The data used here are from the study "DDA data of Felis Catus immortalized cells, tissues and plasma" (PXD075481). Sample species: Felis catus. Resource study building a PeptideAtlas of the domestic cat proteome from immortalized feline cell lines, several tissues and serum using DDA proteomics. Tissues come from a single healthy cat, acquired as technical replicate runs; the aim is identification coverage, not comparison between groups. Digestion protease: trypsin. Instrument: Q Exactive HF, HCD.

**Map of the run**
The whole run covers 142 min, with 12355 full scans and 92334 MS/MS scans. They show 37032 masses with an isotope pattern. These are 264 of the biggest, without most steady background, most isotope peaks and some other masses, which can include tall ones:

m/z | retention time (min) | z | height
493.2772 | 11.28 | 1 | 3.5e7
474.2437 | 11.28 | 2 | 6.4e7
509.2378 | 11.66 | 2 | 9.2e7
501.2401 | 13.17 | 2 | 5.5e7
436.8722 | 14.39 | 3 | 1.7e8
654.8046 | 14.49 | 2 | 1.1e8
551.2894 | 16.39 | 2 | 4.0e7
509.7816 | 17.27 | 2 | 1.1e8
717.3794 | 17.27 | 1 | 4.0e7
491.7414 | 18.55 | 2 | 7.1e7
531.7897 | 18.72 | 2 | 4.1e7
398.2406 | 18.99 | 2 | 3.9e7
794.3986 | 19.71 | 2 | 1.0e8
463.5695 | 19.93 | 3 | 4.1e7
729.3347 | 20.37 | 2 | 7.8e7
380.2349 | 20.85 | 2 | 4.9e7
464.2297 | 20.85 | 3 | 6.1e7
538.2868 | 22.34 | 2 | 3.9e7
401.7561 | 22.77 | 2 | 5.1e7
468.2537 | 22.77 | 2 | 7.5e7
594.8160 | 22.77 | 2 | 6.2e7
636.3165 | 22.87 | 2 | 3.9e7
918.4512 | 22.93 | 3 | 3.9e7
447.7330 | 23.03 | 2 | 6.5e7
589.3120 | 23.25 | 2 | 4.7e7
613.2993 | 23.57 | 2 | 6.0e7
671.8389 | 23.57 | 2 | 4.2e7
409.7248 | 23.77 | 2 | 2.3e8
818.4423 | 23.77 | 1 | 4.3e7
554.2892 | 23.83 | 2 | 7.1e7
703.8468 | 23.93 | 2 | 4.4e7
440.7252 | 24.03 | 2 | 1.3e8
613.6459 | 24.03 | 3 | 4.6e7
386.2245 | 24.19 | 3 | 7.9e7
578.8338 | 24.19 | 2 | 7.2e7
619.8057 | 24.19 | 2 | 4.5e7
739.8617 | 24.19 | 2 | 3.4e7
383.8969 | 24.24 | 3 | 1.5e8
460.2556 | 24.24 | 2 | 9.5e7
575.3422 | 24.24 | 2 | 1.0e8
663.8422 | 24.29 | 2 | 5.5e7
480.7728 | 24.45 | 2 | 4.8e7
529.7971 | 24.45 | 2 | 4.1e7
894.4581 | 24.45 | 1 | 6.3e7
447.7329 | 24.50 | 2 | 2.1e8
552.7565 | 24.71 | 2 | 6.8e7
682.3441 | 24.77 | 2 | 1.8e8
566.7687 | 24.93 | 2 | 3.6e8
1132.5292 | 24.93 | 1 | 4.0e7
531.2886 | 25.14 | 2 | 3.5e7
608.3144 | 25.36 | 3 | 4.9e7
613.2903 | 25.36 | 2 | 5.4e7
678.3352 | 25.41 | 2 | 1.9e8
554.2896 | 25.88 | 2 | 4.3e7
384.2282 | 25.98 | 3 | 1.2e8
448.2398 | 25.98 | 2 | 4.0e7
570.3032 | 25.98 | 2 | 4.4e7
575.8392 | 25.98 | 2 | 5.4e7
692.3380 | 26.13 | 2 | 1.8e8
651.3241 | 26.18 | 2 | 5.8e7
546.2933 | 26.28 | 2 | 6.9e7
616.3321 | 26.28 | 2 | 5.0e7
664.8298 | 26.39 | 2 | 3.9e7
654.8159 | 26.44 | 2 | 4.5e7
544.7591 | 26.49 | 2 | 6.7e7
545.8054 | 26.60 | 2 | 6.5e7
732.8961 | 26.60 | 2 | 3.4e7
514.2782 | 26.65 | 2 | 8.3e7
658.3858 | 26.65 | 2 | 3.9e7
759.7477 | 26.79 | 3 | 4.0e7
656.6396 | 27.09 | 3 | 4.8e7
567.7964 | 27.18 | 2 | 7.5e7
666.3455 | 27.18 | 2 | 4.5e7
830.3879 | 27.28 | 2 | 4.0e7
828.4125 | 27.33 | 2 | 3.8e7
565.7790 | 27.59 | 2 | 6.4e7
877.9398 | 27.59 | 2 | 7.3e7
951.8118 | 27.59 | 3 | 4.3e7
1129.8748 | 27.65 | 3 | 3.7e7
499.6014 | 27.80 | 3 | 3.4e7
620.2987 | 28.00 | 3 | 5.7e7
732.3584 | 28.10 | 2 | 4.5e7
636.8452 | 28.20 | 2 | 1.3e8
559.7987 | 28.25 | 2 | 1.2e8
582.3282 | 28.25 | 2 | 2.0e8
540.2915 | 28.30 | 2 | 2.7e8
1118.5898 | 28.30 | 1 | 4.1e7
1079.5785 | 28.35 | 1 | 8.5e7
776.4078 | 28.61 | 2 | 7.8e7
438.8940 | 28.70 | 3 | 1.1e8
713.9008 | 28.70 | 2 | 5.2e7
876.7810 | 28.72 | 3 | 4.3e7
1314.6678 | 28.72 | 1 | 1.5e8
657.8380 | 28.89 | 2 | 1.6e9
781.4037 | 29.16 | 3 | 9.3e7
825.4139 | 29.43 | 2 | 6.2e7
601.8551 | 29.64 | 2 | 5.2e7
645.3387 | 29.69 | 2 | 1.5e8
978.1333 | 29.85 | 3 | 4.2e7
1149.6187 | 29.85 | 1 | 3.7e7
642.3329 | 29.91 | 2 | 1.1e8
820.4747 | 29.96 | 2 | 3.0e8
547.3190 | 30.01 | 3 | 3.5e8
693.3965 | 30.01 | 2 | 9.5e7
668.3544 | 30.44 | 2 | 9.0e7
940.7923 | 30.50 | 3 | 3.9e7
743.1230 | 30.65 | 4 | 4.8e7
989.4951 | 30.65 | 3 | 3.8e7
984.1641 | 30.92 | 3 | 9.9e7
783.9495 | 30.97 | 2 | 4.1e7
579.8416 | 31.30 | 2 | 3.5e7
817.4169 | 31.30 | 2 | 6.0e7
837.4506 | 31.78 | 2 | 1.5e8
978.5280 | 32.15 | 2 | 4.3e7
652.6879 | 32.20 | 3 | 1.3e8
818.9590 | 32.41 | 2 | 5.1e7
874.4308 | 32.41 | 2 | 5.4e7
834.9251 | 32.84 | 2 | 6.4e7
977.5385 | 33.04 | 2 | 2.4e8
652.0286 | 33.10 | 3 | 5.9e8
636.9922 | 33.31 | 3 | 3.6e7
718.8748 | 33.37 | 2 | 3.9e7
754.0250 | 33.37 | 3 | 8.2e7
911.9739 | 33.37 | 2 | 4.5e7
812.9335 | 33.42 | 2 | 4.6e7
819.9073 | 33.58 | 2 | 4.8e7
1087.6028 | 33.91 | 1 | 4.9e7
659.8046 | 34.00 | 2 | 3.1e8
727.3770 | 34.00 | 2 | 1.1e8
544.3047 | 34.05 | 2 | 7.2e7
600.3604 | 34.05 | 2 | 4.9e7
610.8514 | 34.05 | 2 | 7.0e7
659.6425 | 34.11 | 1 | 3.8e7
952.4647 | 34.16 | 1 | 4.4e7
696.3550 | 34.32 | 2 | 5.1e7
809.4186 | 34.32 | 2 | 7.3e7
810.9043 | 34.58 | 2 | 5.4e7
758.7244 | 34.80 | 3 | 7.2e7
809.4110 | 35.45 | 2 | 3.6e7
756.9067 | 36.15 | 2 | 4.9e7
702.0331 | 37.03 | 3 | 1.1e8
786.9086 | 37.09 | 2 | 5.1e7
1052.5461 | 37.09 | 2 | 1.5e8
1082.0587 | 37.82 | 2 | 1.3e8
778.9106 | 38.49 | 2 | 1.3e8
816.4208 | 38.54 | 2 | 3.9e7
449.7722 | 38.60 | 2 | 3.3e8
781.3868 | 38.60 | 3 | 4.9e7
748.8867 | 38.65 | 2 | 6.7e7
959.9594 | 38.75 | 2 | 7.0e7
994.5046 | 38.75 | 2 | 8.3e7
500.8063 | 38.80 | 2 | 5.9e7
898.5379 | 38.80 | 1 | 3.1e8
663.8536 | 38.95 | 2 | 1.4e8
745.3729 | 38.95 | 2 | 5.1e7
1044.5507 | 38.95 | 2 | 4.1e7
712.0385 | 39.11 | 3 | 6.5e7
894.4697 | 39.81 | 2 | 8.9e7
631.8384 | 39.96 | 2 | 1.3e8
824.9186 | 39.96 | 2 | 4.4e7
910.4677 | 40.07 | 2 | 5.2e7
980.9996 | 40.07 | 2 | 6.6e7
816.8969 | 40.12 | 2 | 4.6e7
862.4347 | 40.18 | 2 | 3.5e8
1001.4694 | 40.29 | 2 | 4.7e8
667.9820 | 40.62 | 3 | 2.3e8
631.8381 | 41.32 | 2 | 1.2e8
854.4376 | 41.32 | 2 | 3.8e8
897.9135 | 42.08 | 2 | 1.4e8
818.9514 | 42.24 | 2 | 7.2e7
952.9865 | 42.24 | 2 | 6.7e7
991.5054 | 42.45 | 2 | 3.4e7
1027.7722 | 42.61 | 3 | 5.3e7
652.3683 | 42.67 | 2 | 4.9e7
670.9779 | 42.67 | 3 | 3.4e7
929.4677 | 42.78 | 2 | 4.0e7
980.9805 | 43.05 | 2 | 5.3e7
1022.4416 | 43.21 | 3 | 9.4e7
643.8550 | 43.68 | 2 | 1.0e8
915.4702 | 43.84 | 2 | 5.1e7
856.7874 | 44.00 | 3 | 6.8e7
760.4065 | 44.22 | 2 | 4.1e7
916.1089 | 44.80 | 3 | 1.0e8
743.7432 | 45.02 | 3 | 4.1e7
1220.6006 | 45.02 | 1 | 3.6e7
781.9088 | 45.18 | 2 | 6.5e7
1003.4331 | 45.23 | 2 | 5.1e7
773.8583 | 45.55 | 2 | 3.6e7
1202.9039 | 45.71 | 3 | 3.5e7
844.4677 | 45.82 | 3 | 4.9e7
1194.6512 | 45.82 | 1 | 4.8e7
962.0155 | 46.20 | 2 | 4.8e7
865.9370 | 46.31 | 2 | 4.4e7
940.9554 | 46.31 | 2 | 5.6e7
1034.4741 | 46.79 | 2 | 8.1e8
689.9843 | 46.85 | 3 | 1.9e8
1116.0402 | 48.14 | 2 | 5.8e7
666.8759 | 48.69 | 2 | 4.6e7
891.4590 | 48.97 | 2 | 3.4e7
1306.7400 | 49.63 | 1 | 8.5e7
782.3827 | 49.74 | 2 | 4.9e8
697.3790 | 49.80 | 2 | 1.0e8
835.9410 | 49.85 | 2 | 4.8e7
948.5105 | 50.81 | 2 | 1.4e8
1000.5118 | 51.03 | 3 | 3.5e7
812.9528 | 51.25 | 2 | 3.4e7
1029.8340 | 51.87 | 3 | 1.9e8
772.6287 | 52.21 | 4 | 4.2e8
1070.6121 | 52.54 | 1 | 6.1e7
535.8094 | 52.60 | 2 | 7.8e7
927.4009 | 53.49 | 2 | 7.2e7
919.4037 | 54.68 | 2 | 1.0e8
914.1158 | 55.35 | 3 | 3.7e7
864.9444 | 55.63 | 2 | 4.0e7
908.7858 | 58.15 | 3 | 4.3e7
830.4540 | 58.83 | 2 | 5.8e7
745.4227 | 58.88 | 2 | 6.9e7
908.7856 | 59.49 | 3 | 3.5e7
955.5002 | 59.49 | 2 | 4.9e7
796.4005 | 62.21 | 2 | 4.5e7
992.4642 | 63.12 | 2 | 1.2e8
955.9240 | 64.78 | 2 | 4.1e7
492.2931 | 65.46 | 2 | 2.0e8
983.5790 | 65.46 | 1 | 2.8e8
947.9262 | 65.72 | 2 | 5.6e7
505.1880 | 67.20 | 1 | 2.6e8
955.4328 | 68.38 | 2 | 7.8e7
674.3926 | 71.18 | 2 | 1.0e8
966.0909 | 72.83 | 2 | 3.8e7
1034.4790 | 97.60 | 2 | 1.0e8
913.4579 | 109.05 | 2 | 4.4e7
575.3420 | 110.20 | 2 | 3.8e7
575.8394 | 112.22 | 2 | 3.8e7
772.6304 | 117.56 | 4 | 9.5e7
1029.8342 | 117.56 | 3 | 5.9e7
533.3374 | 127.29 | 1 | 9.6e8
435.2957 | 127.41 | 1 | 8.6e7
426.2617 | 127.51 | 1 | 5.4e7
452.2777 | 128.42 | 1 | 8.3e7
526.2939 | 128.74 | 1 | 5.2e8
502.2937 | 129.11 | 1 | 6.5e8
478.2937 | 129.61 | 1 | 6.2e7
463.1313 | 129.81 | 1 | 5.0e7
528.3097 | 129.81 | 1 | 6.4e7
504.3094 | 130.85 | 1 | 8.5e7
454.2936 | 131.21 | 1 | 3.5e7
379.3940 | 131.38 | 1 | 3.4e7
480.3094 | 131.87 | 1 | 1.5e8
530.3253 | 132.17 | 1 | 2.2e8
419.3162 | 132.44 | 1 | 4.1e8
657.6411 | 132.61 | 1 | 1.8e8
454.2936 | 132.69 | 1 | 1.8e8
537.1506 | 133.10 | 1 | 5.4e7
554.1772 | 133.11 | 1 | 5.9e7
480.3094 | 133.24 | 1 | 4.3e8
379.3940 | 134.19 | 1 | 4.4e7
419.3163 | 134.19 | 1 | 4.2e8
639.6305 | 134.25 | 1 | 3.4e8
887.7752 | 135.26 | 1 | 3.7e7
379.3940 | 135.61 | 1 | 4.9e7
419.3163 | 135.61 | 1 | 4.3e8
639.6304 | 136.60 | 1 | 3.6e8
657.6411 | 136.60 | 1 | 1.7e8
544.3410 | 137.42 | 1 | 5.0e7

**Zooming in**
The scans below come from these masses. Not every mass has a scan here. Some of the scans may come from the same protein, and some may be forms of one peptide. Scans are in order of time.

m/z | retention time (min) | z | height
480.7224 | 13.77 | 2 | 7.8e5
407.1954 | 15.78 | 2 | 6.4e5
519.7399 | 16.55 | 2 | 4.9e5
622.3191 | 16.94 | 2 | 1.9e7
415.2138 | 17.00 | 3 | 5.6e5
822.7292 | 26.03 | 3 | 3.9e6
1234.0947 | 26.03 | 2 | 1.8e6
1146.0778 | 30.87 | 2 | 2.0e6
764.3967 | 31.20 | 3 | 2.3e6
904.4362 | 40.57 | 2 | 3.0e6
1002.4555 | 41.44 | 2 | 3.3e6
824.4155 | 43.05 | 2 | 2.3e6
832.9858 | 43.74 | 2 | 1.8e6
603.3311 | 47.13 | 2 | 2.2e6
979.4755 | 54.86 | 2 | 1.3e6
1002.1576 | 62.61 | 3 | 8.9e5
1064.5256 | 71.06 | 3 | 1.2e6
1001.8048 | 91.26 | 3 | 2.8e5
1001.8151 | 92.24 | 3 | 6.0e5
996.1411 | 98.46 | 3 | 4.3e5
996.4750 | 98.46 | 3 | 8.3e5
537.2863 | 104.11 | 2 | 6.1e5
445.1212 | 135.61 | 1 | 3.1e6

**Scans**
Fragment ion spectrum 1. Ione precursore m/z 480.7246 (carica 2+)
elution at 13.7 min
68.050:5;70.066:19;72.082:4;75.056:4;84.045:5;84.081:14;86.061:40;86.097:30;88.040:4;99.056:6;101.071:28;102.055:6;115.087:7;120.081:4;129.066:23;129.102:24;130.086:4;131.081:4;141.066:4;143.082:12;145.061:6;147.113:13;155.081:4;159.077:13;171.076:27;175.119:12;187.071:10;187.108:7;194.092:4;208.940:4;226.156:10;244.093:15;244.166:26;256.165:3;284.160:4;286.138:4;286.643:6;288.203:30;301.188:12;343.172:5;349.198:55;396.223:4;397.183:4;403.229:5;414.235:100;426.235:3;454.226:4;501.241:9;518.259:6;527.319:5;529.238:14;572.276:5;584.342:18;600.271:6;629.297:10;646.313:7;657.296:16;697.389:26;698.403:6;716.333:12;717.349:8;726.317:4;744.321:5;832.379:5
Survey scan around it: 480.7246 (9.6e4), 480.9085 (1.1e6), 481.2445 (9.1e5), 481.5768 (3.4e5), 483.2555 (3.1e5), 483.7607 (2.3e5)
Peaks accounted for:
175.119,y1 +R
288.203,y2 +L
403.229,y3 +D
518.259,y4 +D
646.313,y5 +Q
717.349,y6 +A
832.379,y7 +D
129.066,b2 +GA
244.093,b3 +D
629.297,y5-NH3
101.071,a2
84.045,Imm-Q-NH3
86.097,Imm-L/I
88.040,Imm-D
Peptide call: GADAQDDLR (99%)

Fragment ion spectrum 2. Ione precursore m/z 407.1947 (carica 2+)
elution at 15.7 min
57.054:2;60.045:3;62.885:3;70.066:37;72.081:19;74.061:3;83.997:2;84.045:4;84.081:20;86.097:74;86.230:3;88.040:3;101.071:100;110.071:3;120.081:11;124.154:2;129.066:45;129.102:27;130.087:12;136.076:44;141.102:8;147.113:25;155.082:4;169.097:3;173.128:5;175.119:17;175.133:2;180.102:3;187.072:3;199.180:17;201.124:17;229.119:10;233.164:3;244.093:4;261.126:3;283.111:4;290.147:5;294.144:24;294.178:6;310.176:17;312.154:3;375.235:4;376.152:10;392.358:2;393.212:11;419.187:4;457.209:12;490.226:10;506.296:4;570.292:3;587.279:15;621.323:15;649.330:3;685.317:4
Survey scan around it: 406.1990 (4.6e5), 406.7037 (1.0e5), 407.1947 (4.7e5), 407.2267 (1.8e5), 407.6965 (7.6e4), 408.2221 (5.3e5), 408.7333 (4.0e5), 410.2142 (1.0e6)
Peaks accounted for:
147.113,y1 +K
310.176,y2 +Y
457.209,y3 +M[Oxidation]
570.292,y4 +I
685.317,y5 +D
129.066,b2 +GA
244.093,b3 +D
129.102,y1-H2O
130.087,y1-NH3
393.212,y3-CH4SO
506.296,y4-CH4SO
621.323,y5-CH4SO
101.071,a2
187.072,int(AD)
201.124,int(DI-CO)
229.119,int(DI)
261.126,int(IM[Oxidation])
376.152,int(DIM[Oxidation])
84.081,Imm-K-NH3
86.097,Imm-L/I
88.040,Imm-D
136.076,Imm-Y
Peptide call: GADIM[Oxidation]YK (99%)

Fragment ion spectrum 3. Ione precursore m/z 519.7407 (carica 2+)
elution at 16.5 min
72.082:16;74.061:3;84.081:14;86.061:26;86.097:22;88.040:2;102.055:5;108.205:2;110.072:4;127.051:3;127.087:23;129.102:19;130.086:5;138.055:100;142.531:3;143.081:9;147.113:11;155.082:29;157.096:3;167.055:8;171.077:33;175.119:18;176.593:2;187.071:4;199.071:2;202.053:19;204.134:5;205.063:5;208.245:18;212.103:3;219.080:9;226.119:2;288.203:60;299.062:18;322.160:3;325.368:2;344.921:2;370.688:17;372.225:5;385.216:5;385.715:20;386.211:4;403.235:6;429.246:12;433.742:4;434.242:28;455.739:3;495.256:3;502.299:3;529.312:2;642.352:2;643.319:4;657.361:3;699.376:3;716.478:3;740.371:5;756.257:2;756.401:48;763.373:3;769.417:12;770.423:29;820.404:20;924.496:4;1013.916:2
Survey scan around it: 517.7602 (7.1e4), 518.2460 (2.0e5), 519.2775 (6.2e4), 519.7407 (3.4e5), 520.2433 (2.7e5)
Peaks accounted for:
175.119,y1 +R
288.203,y2 +L
403.235,y3 +D
502.299,y4 +V
763.373,y7 +GGM[Oxidation]
820.404,y8 +G
219.080,b2 +AM[Oxidation]
385.216,y3-H2O
699.376,y7-CH4SO
756.401,y8-CH4SO
155.082,b2-CH4SO
212.103,b3-CH4SO
72.082,Imm-V
86.097,Imm-L/I
88.040,Imm-D
Peptide call: AM[Oxidation]GGGM[Oxidation]VDLR (99%)

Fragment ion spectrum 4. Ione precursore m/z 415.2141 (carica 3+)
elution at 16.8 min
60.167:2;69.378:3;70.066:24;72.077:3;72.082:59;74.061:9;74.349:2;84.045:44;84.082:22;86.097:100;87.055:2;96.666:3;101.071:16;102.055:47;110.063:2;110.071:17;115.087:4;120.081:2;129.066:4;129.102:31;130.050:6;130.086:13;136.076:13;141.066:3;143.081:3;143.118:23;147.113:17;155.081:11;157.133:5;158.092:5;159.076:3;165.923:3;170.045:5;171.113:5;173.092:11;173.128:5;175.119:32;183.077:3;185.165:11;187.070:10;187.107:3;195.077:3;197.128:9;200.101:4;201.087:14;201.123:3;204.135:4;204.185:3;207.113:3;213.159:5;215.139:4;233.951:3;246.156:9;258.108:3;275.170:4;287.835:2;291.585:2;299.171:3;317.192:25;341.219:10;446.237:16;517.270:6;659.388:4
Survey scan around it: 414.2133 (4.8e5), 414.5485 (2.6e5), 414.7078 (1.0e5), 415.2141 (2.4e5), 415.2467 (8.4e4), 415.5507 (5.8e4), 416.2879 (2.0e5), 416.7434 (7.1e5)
Peaks accounted for:
175.119,y1 +R
246.156,y2 +A
317.192,y3 +A
446.237,y4 +E
517.270,y5 +A
213.159,b2 +IV
341.219,b3 +Q
158.092,y1-NH3
185.165,a2
258.108,int(AEG)
299.171,int(VQA)
72.082,Imm-V
84.045,Imm-E-H2O
86.097,Imm-L/I
101.071,Imm-Q
102.055,Imm-E
Peptide call: IVQAEGEAEAAR (99%)

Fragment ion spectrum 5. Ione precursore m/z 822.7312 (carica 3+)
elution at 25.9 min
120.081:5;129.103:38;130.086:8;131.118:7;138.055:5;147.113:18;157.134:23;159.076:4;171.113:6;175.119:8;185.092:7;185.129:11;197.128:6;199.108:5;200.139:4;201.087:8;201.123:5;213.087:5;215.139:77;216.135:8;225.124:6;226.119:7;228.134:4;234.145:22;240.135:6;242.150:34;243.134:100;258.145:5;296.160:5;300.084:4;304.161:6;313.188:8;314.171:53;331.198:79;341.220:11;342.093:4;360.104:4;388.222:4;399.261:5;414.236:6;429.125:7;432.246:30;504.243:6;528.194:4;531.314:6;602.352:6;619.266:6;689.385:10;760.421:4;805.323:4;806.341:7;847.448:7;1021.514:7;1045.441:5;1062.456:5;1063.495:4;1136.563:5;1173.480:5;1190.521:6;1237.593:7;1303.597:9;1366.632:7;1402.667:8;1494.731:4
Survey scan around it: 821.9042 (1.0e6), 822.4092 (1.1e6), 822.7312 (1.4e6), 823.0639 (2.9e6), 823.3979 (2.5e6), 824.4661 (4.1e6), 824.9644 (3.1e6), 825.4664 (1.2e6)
Peaks accounted for:
147.113,y1 +K
234.145,y2 +S
331.198,y3 +P
432.246,y4 +T
531.314,y5 +V
602.352,y6 +A
689.385,y7 +S
760.421,y8 +A
847.448,y9 +S
1021.514,y11 +SS
1237.593,y13 +TD
1366.632,y14 +E
1494.731,y15 +K
243.134,b2 +LE
314.171,b3 +A
129.103,y1-H2O
130.086,y1-NH3
216.135,y2-H2O
313.188,y3-H2O
414.236,y4-H2O
225.124,b2-H2O
296.160,b3-H2O
215.139,a2
157.134,int(AI-CO)
159.076,int(SA)
171.113,int(AV)
185.092,int(PS)
185.129,int(AI)
199.108,int(TP)
201.087,int(EA)
201.123,int(VT)
240.135,int(KE-H2O)
258.145,int(KE)
342.093,int(EDD-H2O)
360.104,int(EDD)
Peptide call: LEAIEDDSVKETDSSSASAVTPSK (99%)

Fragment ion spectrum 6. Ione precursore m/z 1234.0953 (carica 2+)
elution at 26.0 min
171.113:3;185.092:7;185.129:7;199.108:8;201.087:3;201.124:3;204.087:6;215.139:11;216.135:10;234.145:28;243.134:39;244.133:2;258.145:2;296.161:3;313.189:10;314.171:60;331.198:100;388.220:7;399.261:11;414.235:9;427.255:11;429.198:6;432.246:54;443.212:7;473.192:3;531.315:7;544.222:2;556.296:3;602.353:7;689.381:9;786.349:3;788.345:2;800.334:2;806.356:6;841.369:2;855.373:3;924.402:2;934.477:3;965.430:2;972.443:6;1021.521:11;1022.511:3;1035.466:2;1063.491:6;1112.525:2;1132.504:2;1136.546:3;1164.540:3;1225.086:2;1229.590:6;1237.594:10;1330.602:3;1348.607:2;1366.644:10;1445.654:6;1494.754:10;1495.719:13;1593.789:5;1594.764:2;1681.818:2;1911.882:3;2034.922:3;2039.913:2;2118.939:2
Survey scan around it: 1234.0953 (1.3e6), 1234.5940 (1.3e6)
Peaks accounted for:
234.145,y2 +SK
331.198,y3 +P
432.246,y4 +T
531.315,y5 +V
602.353,y6 +A
689.381,y7 +S
934.477,y10 +SSA
1021.521,y11 +S
1136.546,y12 +D
1237.594,y13 +T
1366.644,y14 +E
1494.754,y15 +K
1593.789,y16 +V
2039.913,y20
1112.525,y22(2+) +AI
243.134,b2 +LE
314.171,b3 +A
427.255,b4 +I
556.296,b5 +E
786.349,b7 +DD
972.443,b9 +SV
1229.590,b11 +KE
1445.654,b13 +TD
2034.922,b20
216.135,y2-H2O
313.189,y3-H2O
414.235,y4-H2O
1348.607,y14-H2O
296.161,b3-H2O
855.373,b8-H2O
924.402,b18-NH3(2+)
2118.939,b21-NH3
215.139,a2
399.261,a4
1225.086,parent-NH3(2+)
171.113,int(AV)
185.092,int(PS)
185.129,int(AI)
199.108,int(TP)
201.087,int(EA)
201.124,int(VT)
258.145,int(KE)
429.198,int(AIED)
443.212,int(EAIE)
473.192,int(IEDD)
Peptide call: LEAIEDDSVKETDSSSASAVTPSK picked at isotope +1 (99%)

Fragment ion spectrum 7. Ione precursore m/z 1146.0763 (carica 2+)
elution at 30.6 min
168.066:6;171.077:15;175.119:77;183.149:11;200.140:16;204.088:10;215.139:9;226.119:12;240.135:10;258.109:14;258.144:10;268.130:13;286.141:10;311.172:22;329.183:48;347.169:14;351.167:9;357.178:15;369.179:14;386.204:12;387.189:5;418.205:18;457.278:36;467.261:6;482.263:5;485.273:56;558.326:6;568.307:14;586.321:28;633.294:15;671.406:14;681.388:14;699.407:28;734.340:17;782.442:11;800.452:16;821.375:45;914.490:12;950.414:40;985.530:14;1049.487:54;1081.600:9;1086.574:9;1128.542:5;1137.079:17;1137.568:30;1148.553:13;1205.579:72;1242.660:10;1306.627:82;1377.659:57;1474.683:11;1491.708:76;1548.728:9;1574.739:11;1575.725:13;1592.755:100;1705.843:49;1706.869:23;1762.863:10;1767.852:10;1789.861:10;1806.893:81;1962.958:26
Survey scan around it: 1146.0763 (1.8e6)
Peaks accounted for:
175.119,y1 +R
347.169,y3 +GD
418.205,y4 +A
633.294,y6 +SQ
734.340,y7 +T
821.375,y8 +S
950.414,y9 +E
1049.487,y10 +V
1148.553,y11 +V
1205.579,y12 +G
1306.627,y13 +T
1377.659,y14 +A
1491.708,y15 +N
1592.755,y16 +T
1705.843,y17 +L
1806.893,y18 +T
1962.958,y20 +GV
200.140,b2 +KA
329.183,b3 +E
386.204,b4 +G
485.273,b5 +V
586.321,b6 +T
699.407,b7 +L
800.452,b8 +T
914.490,b9 +N
985.530,b10 +A
1086.574,b11 +T
1242.660,b13 +GV
1474.683,y15-NH3
1574.739,y16-H2O
1575.725,y16-NH3
1789.861,y18-NH3
311.172,b3-H2O
369.179,b4-NH3
467.261,b5-H2O
568.307,b6-H2O
681.388,b7-H2O
782.442,b8-H2O
457.278,a5
558.326,a6
671.406,a7
1137.079,parent-H2O(2+)
1137.568,parent-NH3(2+)
215.139,int(TL)
240.135,int(GVT-H2O)
258.109,int(AEG)
258.144,int(GVT)
268.130,int(EGV-H2O)
286.141,int(EGV)
357.178,int(AEGV)
387.189,int(EGVT)
Peptide call: KAEGVTLTNATGVVESTSQAGDR (99%)

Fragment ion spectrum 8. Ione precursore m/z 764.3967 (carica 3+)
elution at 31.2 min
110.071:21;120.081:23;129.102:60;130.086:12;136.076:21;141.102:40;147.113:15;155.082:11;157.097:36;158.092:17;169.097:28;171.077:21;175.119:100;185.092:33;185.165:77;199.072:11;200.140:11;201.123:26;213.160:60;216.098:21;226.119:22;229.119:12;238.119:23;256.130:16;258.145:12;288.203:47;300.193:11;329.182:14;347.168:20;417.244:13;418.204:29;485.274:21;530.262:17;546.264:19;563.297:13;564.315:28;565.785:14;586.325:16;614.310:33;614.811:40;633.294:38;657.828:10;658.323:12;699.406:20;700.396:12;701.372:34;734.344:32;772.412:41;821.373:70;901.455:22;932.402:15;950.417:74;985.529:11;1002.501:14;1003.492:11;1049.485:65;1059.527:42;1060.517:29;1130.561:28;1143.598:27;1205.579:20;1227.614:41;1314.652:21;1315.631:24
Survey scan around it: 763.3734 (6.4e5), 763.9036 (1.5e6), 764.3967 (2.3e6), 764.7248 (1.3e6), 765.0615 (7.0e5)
Same neutral mass as scan 7, in a different charge state. Shared peaks include that scan's y3, y4, y6, y7, y8, y9, y10 and y12.
Peaks accounted for:
175.119,y1 +R
347.168,y3 +GD
418.204,y4 +A
546.264,y5 +Q
633.294,y6 +S
734.344,y7 +T
821.373,y8 +S
950.417,y9 +E
1049.485,y10 +V
1205.579,y12 +GV
200.140,b2 +KA
329.182,b3 +E
485.274,b5 +GV
586.325,b6 +T
699.406,b7 +L
985.529,b10 +TNA
1143.598,b12 +TG
158.092,y1-NH3
932.402,y9-H2O
1130.561,y11-H2O
565.785,y11-H2O(2+)
185.092,b4-NH3(2+)
563.297,b12-H2O(2+)
258.145,int(GVT)
Peptide call: KAEGVTLTNATGVVESTSQAGDR (99%)
Probable co-eluting peptide: VLSPAGTEAHFELR/2 at m/z 763.90, with b2 213.160, y2 288.203, b3 300.193, y3 417.244, y4 564.315, y5 701.372, y6 772.412, y7 901.455, y8 1002.501, y9 1059.527, y11 1227.614, y12 1314.652

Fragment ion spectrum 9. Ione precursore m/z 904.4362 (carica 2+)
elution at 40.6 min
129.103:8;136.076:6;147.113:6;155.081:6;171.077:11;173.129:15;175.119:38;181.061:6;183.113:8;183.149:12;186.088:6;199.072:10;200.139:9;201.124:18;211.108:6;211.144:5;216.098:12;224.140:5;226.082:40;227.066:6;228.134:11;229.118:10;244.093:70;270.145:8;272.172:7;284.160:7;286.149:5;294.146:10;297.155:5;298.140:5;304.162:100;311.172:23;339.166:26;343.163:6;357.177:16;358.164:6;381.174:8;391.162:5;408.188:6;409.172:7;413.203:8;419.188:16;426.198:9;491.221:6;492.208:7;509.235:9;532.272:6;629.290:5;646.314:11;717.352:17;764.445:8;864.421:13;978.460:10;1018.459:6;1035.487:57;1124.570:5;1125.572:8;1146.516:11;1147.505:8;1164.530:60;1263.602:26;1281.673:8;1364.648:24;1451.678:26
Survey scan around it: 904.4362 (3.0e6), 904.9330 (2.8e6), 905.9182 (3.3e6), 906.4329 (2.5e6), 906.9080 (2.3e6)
Peaks accounted for:
175.119,y1 +R
304.162,y2 +E
419.188,y3 +D
532.272,y4 +I
646.314,y5 +N
717.352,y6 +A
864.421,y7 +F
978.460,y8 +N
1035.487,y9 +G
1164.530,y10 +E
1263.602,y11 +V
1364.648,y12 +T
1451.678,y13 +S
244.093,b2 +EN
357.177,b3 +L
286.149,y2-H2O
629.290,y5-NH3
1018.459,y9-NH3
1146.516,y10-H2O
1147.505,y10-NH3
226.082,b2-H2O
227.066,b2-NH3
339.166,b3-H2O
426.198,b4-H2O
216.098,a2
173.129,int(LS-CO)
183.113,int(LS-H2O)
186.088,int(AN)
200.139,int(NL-CO)
201.124,int(LS)
211.108,int(VE-H2O)
228.134,int(NL)
229.118,int(VE)
343.163,int(NID)
358.164,int(IDE)
Peptide call: ENLSTVEGNFANIDER (99%)

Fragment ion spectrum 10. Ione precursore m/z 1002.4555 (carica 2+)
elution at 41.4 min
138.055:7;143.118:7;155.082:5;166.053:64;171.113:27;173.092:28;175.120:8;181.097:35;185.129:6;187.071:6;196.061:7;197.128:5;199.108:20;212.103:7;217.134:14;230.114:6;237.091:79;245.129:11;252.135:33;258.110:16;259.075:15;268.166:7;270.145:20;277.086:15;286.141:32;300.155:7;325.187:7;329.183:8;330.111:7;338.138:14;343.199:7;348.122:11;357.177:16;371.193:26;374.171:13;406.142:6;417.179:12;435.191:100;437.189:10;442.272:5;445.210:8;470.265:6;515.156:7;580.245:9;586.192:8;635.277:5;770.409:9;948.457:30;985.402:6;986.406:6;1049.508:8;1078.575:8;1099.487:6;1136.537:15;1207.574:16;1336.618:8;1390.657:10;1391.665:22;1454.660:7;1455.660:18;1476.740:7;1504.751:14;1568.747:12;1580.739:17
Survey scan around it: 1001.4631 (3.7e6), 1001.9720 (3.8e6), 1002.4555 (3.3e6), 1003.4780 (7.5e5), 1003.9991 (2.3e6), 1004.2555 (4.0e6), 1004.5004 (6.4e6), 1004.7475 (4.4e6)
Peaks accounted for:
175.120,y1 +R
948.457,y9
1049.508,y10 +T
1136.537,y11 +S
1207.574,y12 +A
1336.618,y13 +E
1580.739,y15 +PF
277.086,b2 +EM[Oxidation]
259.075,b2-H2O
406.142,b3-H2O
Peptide call: EM[Oxidation]FPFEASTPTGISASC[Carbamidomethyl]R (90%)

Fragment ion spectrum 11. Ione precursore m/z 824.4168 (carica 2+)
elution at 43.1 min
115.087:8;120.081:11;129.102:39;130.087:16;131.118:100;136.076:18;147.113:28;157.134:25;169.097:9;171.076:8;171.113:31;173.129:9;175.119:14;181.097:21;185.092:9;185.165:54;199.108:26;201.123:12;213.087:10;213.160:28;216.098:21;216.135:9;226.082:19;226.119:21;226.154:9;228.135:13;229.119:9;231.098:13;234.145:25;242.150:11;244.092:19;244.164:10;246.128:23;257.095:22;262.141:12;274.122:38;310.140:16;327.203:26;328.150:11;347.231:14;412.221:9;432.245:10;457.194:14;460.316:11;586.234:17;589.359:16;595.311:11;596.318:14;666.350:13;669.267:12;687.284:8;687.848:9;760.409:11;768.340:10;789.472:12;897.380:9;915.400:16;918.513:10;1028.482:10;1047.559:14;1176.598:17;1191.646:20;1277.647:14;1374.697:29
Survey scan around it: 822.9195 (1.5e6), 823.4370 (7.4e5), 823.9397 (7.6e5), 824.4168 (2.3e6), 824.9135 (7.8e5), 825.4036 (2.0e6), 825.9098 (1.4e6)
Peaks accounted for:
147.113,y1 +K
234.145,y2 +S
347.231,y3 +L
460.316,y4 +L
589.359,y5 +E
789.472,y7 +TV
918.513,y8 +E
1047.559,y9 +E
1176.598,y10 +E
1277.647,y11 +T
1374.697,y12 +P
687.848,y12(2+)
274.122,b2 +LC[Carbamidomethyl]
129.102,y1-H2O
130.087,y1-NH3
216.135,y2-H2O
246.128,a2
310.140,int(PTE-H2O)
328.150,int(PTE)
457.194,int(PTEE)
586.234,int(PTEEE)
687.284,int(PTEEET)
Peptide call: LC[Carbamidomethyl]PTEEETVELLSK (99%)
Probable co-eluting peptide: VINEPTAAALAYGLDK/2 at m/z 823.43, with b2 213.160, y2 262.141, b3 327.203, y4 432.245, y5 595.311, y6 666.350

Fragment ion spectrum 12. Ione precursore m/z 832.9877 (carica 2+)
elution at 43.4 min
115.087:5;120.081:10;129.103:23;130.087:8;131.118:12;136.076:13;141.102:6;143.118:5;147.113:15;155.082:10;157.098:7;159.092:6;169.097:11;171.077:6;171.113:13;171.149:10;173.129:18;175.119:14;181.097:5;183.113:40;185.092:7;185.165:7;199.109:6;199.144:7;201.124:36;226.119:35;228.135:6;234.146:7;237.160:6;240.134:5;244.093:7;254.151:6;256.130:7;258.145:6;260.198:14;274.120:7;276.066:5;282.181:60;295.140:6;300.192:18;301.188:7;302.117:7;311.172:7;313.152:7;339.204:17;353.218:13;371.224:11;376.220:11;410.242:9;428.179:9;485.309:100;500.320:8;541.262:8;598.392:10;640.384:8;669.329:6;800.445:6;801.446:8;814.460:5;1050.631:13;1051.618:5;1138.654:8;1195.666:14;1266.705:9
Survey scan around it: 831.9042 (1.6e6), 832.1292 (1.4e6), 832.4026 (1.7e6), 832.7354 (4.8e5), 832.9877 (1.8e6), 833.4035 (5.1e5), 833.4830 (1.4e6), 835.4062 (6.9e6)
Peaks accounted for:
147.113,y1 +K
260.198,y2 +L
485.309,y4 +PQ
598.392,y5 +I
1138.654,y10
1195.666,y11 +G
1266.705,y12 +A
201.124,b2 +VT
300.192,b3 +V
129.103,y1-H2O
130.087,y1-NH3
183.113,b2-H2O
282.181,b3-H2O
173.129,a2
143.118,int(VA-CO)
155.082,int(GP)
157.098,int(PS-CO)
171.113,int(VA)
171.149,int(VV-CO)
185.092,int(PS)
199.144,int(VV)
226.119,int(PQ)
228.135,int(VAG)
244.093,int(QD)
295.140,int(PSQ-H2O)
313.152,int(PSQ)
339.204,int(IPQ)
428.179,int(PSQD)
541.262,int(PSQDI)
Peptide call: VTVVAGPSQDIIPQLK (99%)

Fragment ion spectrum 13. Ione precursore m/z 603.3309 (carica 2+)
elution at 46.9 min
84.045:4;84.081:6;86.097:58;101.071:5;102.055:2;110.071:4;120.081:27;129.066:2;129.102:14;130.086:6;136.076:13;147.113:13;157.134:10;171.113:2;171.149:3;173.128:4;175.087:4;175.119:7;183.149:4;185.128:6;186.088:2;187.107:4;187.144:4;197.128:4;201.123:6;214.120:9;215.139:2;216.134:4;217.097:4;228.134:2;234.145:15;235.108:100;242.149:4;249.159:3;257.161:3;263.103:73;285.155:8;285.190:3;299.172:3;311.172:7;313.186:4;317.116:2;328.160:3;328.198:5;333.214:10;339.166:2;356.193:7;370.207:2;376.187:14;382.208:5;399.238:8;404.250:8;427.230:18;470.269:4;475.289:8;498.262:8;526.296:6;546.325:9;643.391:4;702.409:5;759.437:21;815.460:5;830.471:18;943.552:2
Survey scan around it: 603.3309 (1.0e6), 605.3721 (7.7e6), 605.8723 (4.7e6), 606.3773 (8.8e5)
Peaks accounted for:
147.113,y1 +K
234.145,y2 +S
333.214,y3 +V
404.250,y4 +A
475.289,y5 +A
546.325,y6 +A
702.409,y8 +GV
759.437,y9 +G
830.471,y10 +A
943.552,y11 +L
263.103,b2 +DF
376.187,b3 +L
129.102,y1-H2O
130.086,y1-NH3
216.134,y2-H2O
235.108,a2
101.071,int(AG-CO)
129.066,int(AG)
157.134,int(LA-CO)
171.113,int(VA)
185.128,int(LA)
186.088,int(AGG)
187.107,int(VS)
214.120,int(GGV)
228.134,int(GVA)
242.149,int(LAG)
285.155,int(AGGV)
299.172,int(LAGG)
313.186,int(VAAA)
84.081,Imm-K-NH3
86.097,Imm-L/I
120.081,Imm-F
Peptide call: DFLAGGVAAAVSK (99%)

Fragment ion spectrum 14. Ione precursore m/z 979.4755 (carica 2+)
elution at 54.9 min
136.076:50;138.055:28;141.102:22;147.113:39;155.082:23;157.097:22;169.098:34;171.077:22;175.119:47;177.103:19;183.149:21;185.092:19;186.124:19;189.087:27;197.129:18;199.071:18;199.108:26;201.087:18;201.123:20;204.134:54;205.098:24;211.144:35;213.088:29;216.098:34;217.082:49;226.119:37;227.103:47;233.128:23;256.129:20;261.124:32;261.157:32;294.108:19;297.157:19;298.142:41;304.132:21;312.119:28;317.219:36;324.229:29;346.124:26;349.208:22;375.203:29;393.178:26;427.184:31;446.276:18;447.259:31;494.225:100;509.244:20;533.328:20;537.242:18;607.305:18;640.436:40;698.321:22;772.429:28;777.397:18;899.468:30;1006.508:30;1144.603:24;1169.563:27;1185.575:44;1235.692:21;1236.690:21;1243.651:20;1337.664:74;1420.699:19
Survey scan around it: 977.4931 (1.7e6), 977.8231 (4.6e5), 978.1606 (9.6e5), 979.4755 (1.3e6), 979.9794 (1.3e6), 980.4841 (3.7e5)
Peaks accounted for:
147.113,y1 +K
349.208,y3 +TT
533.328,y5 +AL
777.397,y7 +ED
1006.508,y10 +SAA
1169.563,y11 +Y
1337.664,y13 +PA
205.098,b2 +GF
375.203,b4 +LG
1420.699,y14-CH4SO
177.103,a2
136.076,Imm-Y
Peptide call: GFLGVM[Oxidation]PAYSAAEDALTTK (99%)

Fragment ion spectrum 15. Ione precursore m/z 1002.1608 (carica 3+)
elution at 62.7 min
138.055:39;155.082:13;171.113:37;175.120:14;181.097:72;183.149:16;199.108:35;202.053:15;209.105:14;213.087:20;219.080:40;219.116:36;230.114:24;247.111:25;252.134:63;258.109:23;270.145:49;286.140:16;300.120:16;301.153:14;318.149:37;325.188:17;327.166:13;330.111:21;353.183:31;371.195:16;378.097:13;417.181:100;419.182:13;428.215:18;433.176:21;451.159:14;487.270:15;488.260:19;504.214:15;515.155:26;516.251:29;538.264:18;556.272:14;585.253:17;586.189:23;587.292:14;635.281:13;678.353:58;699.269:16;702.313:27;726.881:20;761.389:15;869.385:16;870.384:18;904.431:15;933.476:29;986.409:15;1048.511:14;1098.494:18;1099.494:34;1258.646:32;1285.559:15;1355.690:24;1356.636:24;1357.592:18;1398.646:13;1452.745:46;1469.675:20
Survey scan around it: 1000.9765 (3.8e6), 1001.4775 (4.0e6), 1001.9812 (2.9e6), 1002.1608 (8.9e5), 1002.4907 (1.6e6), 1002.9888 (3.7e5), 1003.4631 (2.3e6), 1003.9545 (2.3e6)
Peaks accounted for:
175.120,y1 +R
761.389,y6
933.476,y8 +TA
1048.511,y9 +D
1258.646,y11 +PL
1355.690,y12 +P
678.353,y12(2+)
1452.745,y13 +P
726.881,y13(2+)
371.195,b3 +ELQ
556.272,b5 +NA
230.114,y4-NH3(2+)
516.251,y9-NH3(2+)
904.431,y17-NH3(2+)
353.183,b3-H2O
538.264,b5-H2O
286.140,int(GVE)
300.120,int(PDS)
585.253,int(PDSGVE)
Peptide call: ELQNAPDSIPDSGVEPPPLDTAWVEATR (90%)

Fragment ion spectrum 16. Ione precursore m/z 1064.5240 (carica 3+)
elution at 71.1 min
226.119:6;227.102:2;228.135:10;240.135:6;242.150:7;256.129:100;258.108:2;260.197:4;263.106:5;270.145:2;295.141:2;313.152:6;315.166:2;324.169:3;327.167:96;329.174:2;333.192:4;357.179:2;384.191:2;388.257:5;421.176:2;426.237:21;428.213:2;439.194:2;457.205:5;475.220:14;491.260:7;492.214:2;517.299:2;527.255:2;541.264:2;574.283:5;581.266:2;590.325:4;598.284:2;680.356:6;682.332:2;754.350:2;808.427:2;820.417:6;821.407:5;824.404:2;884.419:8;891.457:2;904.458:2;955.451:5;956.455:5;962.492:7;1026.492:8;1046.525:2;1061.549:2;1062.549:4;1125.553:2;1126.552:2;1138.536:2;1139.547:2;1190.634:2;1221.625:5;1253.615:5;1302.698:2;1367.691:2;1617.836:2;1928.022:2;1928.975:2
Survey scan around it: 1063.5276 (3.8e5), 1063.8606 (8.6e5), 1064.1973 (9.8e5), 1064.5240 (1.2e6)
Peaks accounted for: no ion series assigned
Peptide call: no reliable match

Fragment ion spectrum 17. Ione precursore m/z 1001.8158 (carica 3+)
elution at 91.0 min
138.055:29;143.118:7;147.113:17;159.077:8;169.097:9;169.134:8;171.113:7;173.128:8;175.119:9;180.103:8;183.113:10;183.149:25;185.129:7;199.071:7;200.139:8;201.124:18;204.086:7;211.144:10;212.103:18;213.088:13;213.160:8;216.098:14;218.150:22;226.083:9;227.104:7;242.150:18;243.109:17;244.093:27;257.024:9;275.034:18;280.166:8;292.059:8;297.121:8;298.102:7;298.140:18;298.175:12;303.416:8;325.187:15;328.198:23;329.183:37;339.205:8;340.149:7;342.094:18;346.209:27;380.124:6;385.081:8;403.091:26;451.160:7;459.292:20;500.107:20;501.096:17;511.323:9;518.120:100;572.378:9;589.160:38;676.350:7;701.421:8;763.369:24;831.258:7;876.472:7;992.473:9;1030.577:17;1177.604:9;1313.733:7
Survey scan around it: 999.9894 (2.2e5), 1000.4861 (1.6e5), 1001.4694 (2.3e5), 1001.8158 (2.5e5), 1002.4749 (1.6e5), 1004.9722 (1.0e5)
Peaks accounted for:
147.113,y1 +K
218.150,y2 +A
346.209,y3 +Q
459.292,y4 +L
572.378,y5 +L
701.421,y6 +E
1030.577,y9 +ETV
1177.604,y10 +M[Oxidation]
200.139,y2-H2O
201.124,y2-NH3
328.198,y3-H2O
329.183,y3-NH3
1313.733,y12-CH4SO
Peptide call: C[Carbamidomethyl]DQDAQNPLSAGLQGASLM[Oxidation]ETVELLQAK (90%)

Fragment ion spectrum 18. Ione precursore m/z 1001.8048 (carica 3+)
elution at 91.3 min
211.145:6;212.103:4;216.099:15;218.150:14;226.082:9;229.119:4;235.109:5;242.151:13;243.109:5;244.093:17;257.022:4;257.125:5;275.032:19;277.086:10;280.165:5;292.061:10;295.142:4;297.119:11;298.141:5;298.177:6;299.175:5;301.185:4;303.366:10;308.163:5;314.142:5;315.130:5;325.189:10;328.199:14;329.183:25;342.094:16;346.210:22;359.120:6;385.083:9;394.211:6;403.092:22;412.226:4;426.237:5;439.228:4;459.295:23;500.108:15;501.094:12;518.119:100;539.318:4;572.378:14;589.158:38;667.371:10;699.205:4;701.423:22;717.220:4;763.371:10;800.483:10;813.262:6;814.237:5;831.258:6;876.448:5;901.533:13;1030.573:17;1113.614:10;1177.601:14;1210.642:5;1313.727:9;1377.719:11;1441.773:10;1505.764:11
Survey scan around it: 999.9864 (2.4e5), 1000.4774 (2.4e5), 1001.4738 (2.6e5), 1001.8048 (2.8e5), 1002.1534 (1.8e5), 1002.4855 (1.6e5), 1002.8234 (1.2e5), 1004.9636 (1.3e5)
The same precursor as scan 17 and at about the same time. The peaks in common include scan 17's y2, y3, y4, y5, y6, y9 and y10.
Peaks accounted for:
218.150,y2 +AK
346.210,y3 +Q
459.295,y4 +L
572.378,y5 +L
701.423,y6 +E
800.483,y7 +V
901.533,y8 +T
1030.573,y9 +E
1177.601,y10 +M[Oxidation]
1377.719,y12 +SL
1505.764,y14 +GA
328.199,y3-H2O
329.183,y3-NH3
1113.614,y10-CH4SO
1313.727,y12-CH4SO
216.099,int(SAG)
242.151,int(AGL)
257.125,int(QGA)
280.165,int(PLS-H2O)
298.177,int(PLS)
315.130,int(QDA)
325.189,int(NPL)
359.120,int(DQD)
426.237,int(PLSAG)
539.318,int(PLSAGL)
Peptide call: C[Carbamidomethyl]DQDAQNPLSAGLQGASLM[Oxidation]ETVELLQAK (90%)

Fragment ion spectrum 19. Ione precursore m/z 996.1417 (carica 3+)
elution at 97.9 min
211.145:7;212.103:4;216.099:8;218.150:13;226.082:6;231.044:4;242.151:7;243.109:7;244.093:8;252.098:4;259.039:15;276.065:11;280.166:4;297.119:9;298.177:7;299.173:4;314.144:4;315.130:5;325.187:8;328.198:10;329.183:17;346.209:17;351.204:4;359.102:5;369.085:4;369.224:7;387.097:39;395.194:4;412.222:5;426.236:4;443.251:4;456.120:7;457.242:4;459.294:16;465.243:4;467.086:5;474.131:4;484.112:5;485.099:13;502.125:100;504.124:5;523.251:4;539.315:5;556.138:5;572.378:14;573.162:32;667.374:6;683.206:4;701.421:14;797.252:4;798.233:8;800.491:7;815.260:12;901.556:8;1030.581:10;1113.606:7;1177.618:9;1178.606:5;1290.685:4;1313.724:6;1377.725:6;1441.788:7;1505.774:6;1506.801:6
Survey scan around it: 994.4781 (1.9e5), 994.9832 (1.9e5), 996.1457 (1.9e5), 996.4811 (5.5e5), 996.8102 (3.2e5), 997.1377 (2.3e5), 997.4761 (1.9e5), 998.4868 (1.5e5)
Against scan 18, this peptide measures about 16.99 Da lighter. Shared peaks include scan 18's y3, y4, y5, y6, y7, y9, y10 and y12.
Peaks accounted for:
218.150,y2 +AK
346.209,y3 +Q
459.294,y4 +L
572.378,y5 +L
701.421,y6 +E
800.491,y7 +V
1030.581,y9 +ET
1177.618,y10 +M[Oxidation]
1377.725,y12 +SL
259.039,b2 +C[Pyro-carbamidomethyl]D
387.097,b3 +Q
502.125,b4 +D
573.162,b5 +A
815.260,b7 +QN
328.198,y3-H2O
329.183,y3-NH3
1441.788,y14-CH4SO
369.085,b3-H2O
484.112,b4-H2O
485.099,b4-NH3
556.138,b5-NH3
683.206,b6-H2O
797.252,b7-H2O
798.233,b7-NH3
231.044,a2
359.102,a3
474.131,a4
211.145,int(PL)
212.103,int(NP)
216.099,int(SAG)
242.151,int(LQ)
243.109,int(QN)
244.093,int(DQ)
280.166,int(PLS-H2O)
298.177,int(PLS)
299.173,int(GLQ)
314.144,int(AQN)
315.130,int(QDA)
325.187,int(NPL)
412.222,int(NPLS)
426.236,int(PLSAG)
443.251,int(TVEL)
Peptide call: C[Pyro-carbamidomethyl]DQDAQNPLSAGLQGASLM[Oxidation]ETVELLQAK (75%)

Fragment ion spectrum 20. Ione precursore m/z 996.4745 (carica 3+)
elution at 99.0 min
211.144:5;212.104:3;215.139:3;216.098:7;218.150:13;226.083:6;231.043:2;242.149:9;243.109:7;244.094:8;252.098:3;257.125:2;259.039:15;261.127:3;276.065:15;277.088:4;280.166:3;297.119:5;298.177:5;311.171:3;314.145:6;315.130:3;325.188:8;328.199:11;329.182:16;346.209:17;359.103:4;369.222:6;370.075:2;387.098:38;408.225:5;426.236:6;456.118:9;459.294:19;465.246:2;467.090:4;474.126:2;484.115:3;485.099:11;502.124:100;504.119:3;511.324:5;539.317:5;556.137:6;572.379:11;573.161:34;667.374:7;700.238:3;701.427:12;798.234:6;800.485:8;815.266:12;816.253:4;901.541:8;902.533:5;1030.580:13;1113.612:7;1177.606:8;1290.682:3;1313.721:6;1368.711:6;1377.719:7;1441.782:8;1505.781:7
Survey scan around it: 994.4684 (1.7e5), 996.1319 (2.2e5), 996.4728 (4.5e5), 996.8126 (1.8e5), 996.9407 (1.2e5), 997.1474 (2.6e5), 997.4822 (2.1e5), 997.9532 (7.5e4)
Relative to scan 18, the neutral mass is about 15.99 Da lighter. Recurring here: that scan's y2, y3, y4, y5, y6, y7, y8 and y9.
Peaks accounted for:
218.150,y2 +AK
346.209,y3 +Q
459.294,y4 +L
572.379,y5 +L
701.427,y6 +E
800.485,y7 +V
901.541,y8 +T
1030.580,y9 +E
276.065,b2 +C[Carbamidomethyl]D
328.199,y3-H2O
329.182,y3-NH3
387.098,b3-NH3
502.124,b4-NH3
573.161,b5-NH3
700.238,b6-H2O
815.266,b7-NH3
211.144,int(PL)
212.104,int(NP)
216.098,int(SAG)
242.149,int(LQ)
243.109,int(QN)
244.094,int(DQ)
257.125,int(QGA)
280.166,int(PLS-H2O)
298.177,int(PLS)
314.145,int(AQN)
315.130,int(QDA)
325.188,int(NPL)
426.236,int(PLSAG)
539.317,int(PLSAGL)
Peptide call: C[Carbamidomethyl]DQDAQNPLSAGLQGASLMETVELLQAK (90%)

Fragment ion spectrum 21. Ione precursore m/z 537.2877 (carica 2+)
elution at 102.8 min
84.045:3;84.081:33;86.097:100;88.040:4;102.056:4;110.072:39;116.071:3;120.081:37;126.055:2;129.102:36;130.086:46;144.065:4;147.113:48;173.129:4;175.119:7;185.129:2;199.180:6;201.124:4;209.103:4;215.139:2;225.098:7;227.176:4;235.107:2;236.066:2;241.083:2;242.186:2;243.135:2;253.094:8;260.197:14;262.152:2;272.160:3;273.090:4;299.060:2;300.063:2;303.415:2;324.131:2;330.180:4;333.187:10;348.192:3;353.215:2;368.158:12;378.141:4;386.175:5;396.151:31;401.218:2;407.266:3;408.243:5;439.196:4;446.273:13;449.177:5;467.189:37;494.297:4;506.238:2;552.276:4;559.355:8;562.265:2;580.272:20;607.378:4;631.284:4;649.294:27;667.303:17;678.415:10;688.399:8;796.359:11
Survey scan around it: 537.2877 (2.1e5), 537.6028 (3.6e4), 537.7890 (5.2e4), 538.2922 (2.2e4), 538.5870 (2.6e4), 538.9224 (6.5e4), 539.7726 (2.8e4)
Peaks accounted for:
147.113,y1 +K
260.197,y2 +L
407.266,y3 +F
494.297,y4 +S
607.378,y5 +L
678.415,y6 +A
408.243,y7(2+) +H
144.065,b1 +[Acetyl]-T
396.151,b3 +DH
467.189,b4 +A
580.272,b5 +L
667.303,b6 +S
129.102,y1-H2O
130.086,y1-NH3
242.186,y2-H2O
241.083,b2-H2O
378.141,b3-H2O
449.177,b4-H2O
562.265,b5-H2O
649.294,b6-H2O
796.359,b7-H2O
116.071,a1
368.158,a3
439.196,a4
552.276,a5
173.129,int(LS-CO)
185.129,int(AL)
201.124,int(LS)
209.103,int(HA)
225.098,int(DH-CO)
235.107,int(SF)
253.094,int(DH)
272.160,int(ALS)
324.131,int(DHA)
330.180,int(LSF-H2O)
348.192,int(LSF)
84.081,Imm-K-NH3
86.097,Imm-L/I
88.040,Imm-D
110.072,Imm-H
120.081,Imm-F
Peptide call: [Acetyl]-TDHALSFLK (99%)

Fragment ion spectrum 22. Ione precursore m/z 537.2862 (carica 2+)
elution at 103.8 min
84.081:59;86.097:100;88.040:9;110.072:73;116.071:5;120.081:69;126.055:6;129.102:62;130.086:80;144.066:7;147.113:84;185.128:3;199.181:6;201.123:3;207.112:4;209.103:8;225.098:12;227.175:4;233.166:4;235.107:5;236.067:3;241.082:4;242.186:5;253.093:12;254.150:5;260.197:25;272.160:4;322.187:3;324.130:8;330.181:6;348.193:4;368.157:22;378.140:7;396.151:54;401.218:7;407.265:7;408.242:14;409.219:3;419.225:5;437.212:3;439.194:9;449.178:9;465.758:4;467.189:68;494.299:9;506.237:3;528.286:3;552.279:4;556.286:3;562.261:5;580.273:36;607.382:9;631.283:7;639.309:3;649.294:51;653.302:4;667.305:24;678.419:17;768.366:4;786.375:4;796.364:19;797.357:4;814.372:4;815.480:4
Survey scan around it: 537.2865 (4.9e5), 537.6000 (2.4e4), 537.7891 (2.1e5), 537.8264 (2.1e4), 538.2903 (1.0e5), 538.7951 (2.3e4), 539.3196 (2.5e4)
The same precursor as scan 21. Recurring here: that scan's b6, y1, y2, y3, y4, y5, y6 and y7(2+).
Peaks accounted for:
147.113,y1 +K
260.197,y2 +L
407.265,y3 +F
494.299,y4 +S
607.382,y5 +L
678.419,y6 +A
815.480,y7 +H
408.242,y7(2+)
465.758,y8(2+) +D
144.066,b1 +[Acetyl]-T
396.151,b3 +DH
467.189,b4 +A
580.273,b5 +L
667.305,b6 +S
814.372,b7 +F
129.102,y1-H2O
130.086,y1-NH3
242.186,y2-H2O
241.082,b2-H2O
378.140,b3-H2O
449.178,b4-H2O
562.261,b5-H2O
649.294,b6-H2O
796.364,b7-H2O
116.071,a1
368.157,a3
439.194,a4
552.279,a5
639.309,a6
786.375,a7
185.128,int(AL)
201.123,int(LS)
207.112,int(SF-CO)
209.103,int(HA)
225.098,int(DH-CO)
235.107,int(SF)
253.093,int(DH)
254.150,int(ALS-H2O)
272.160,int(ALS)
322.187,int(HAL)
324.130,int(DHA)
330.181,int(LSF-H2O)
348.193,int(LSF)
409.219,int(HALS)
437.212,int(DHAL)
84.081,Imm-K-NH3
86.097,Imm-L/I
88.040,Imm-D
110.072,Imm-H
120.081,Imm-F
Peptide call: [Acetyl]-TDHALSFLK (99%)

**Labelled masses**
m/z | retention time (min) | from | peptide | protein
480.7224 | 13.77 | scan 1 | GADAQDDLR | PACSIN1
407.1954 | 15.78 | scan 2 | GADIM[Oxidation]YK | a variant or close relative of SLC25A4
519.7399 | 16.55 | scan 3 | AM[Oxidation]GGGM[Oxidation]VDLR | INPP1
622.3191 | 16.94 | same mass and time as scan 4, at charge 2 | IVQAEGEAEAAR | PHB2
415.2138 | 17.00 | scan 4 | IVQAEGEAEAAR | PHB2
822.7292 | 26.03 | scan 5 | LEAIEDDSVKETDSSSASAVTPSK | USP14
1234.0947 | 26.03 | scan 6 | LEAIEDDSVKETDSSSASAVTPSK picked at isotope +1 | USP14
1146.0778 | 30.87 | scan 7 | KAEGVTLTNATGVVESTSQAGDR | PACSIN1
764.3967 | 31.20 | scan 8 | KAEGVTLTNATGVVESTSQAGDR | PACSIN1
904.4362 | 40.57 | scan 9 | ENLSTVEGNFANIDER | DCTN2
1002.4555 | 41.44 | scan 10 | EM[Oxidation]FPFEASTPTGISASC[Carbamidomethyl]R | TMPO
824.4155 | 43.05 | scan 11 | LC[Carbamidomethyl]PTEEETVELLSK | INPP1
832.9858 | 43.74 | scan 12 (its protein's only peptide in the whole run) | VTVVAGPSQDIIPQLK | COMT (rests on one peptide)
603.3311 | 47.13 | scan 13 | DFLAGGVAAAVSK | SLC25A4
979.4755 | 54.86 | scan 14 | GFLGVM[Oxidation]PAYSAAEDALTTK | CRYM
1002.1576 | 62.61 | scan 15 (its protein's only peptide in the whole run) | ELQNAPDSIPDSGVEPPPLDTAWVEATR | GPS1 (rests on one peptide)
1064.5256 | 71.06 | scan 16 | unlabelled | -
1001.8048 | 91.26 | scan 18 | C[Carbamidomethyl]DQDAQNPLSAGLQGASLM[Oxidation]ETVELLQAK | DCTN2
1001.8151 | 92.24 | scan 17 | C[Carbamidomethyl]DQDAQNPLSAGLQGASLM[Oxidation]ETVELLQAK | DCTN2
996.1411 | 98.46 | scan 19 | C[Pyro-carbamidomethyl]DQDAQNPLSAGLQGASLM[Oxidation]ETVELLQAK (uncertain) | DCTN2, if the peptide is right
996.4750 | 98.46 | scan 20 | C[Carbamidomethyl]DQDAQNPLSAGLQGASLMETVELLQAK | DCTN2
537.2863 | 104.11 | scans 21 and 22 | [Acetyl]-TDHALSFLK | SLC25A4
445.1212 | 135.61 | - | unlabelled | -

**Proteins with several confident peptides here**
- Scans 1, 7 and 8: 2 peptides of Protein kinase C and casein kinase substrate in neurons protein 1 (PACSIN1, A0ABI8A013). These scans cover residues 277-285 and 322-344 of its 444 residues.
- Scans 2, 13, 21 and 22: 3 peptides of ADP/ATP translocase (SLC25A4, A0ABI7X1I6) or of its close relatives.
- Scans 3 and 11: 2 peptides of inositol-1,4-bisphosphate 1-phosphatase (INPP1, A0ABI7ZF94). These scans cover residues 126-139 and 359-368 of its 432 residues.
- Scans 9, 17, 18 and 20: 2 peptides of Dynactin subunit 2 (DCTN2, A0ABI7YXV2). These scans cover residues 244-271 and 384-399 of its 441 residues. Scan 19 may belong here too.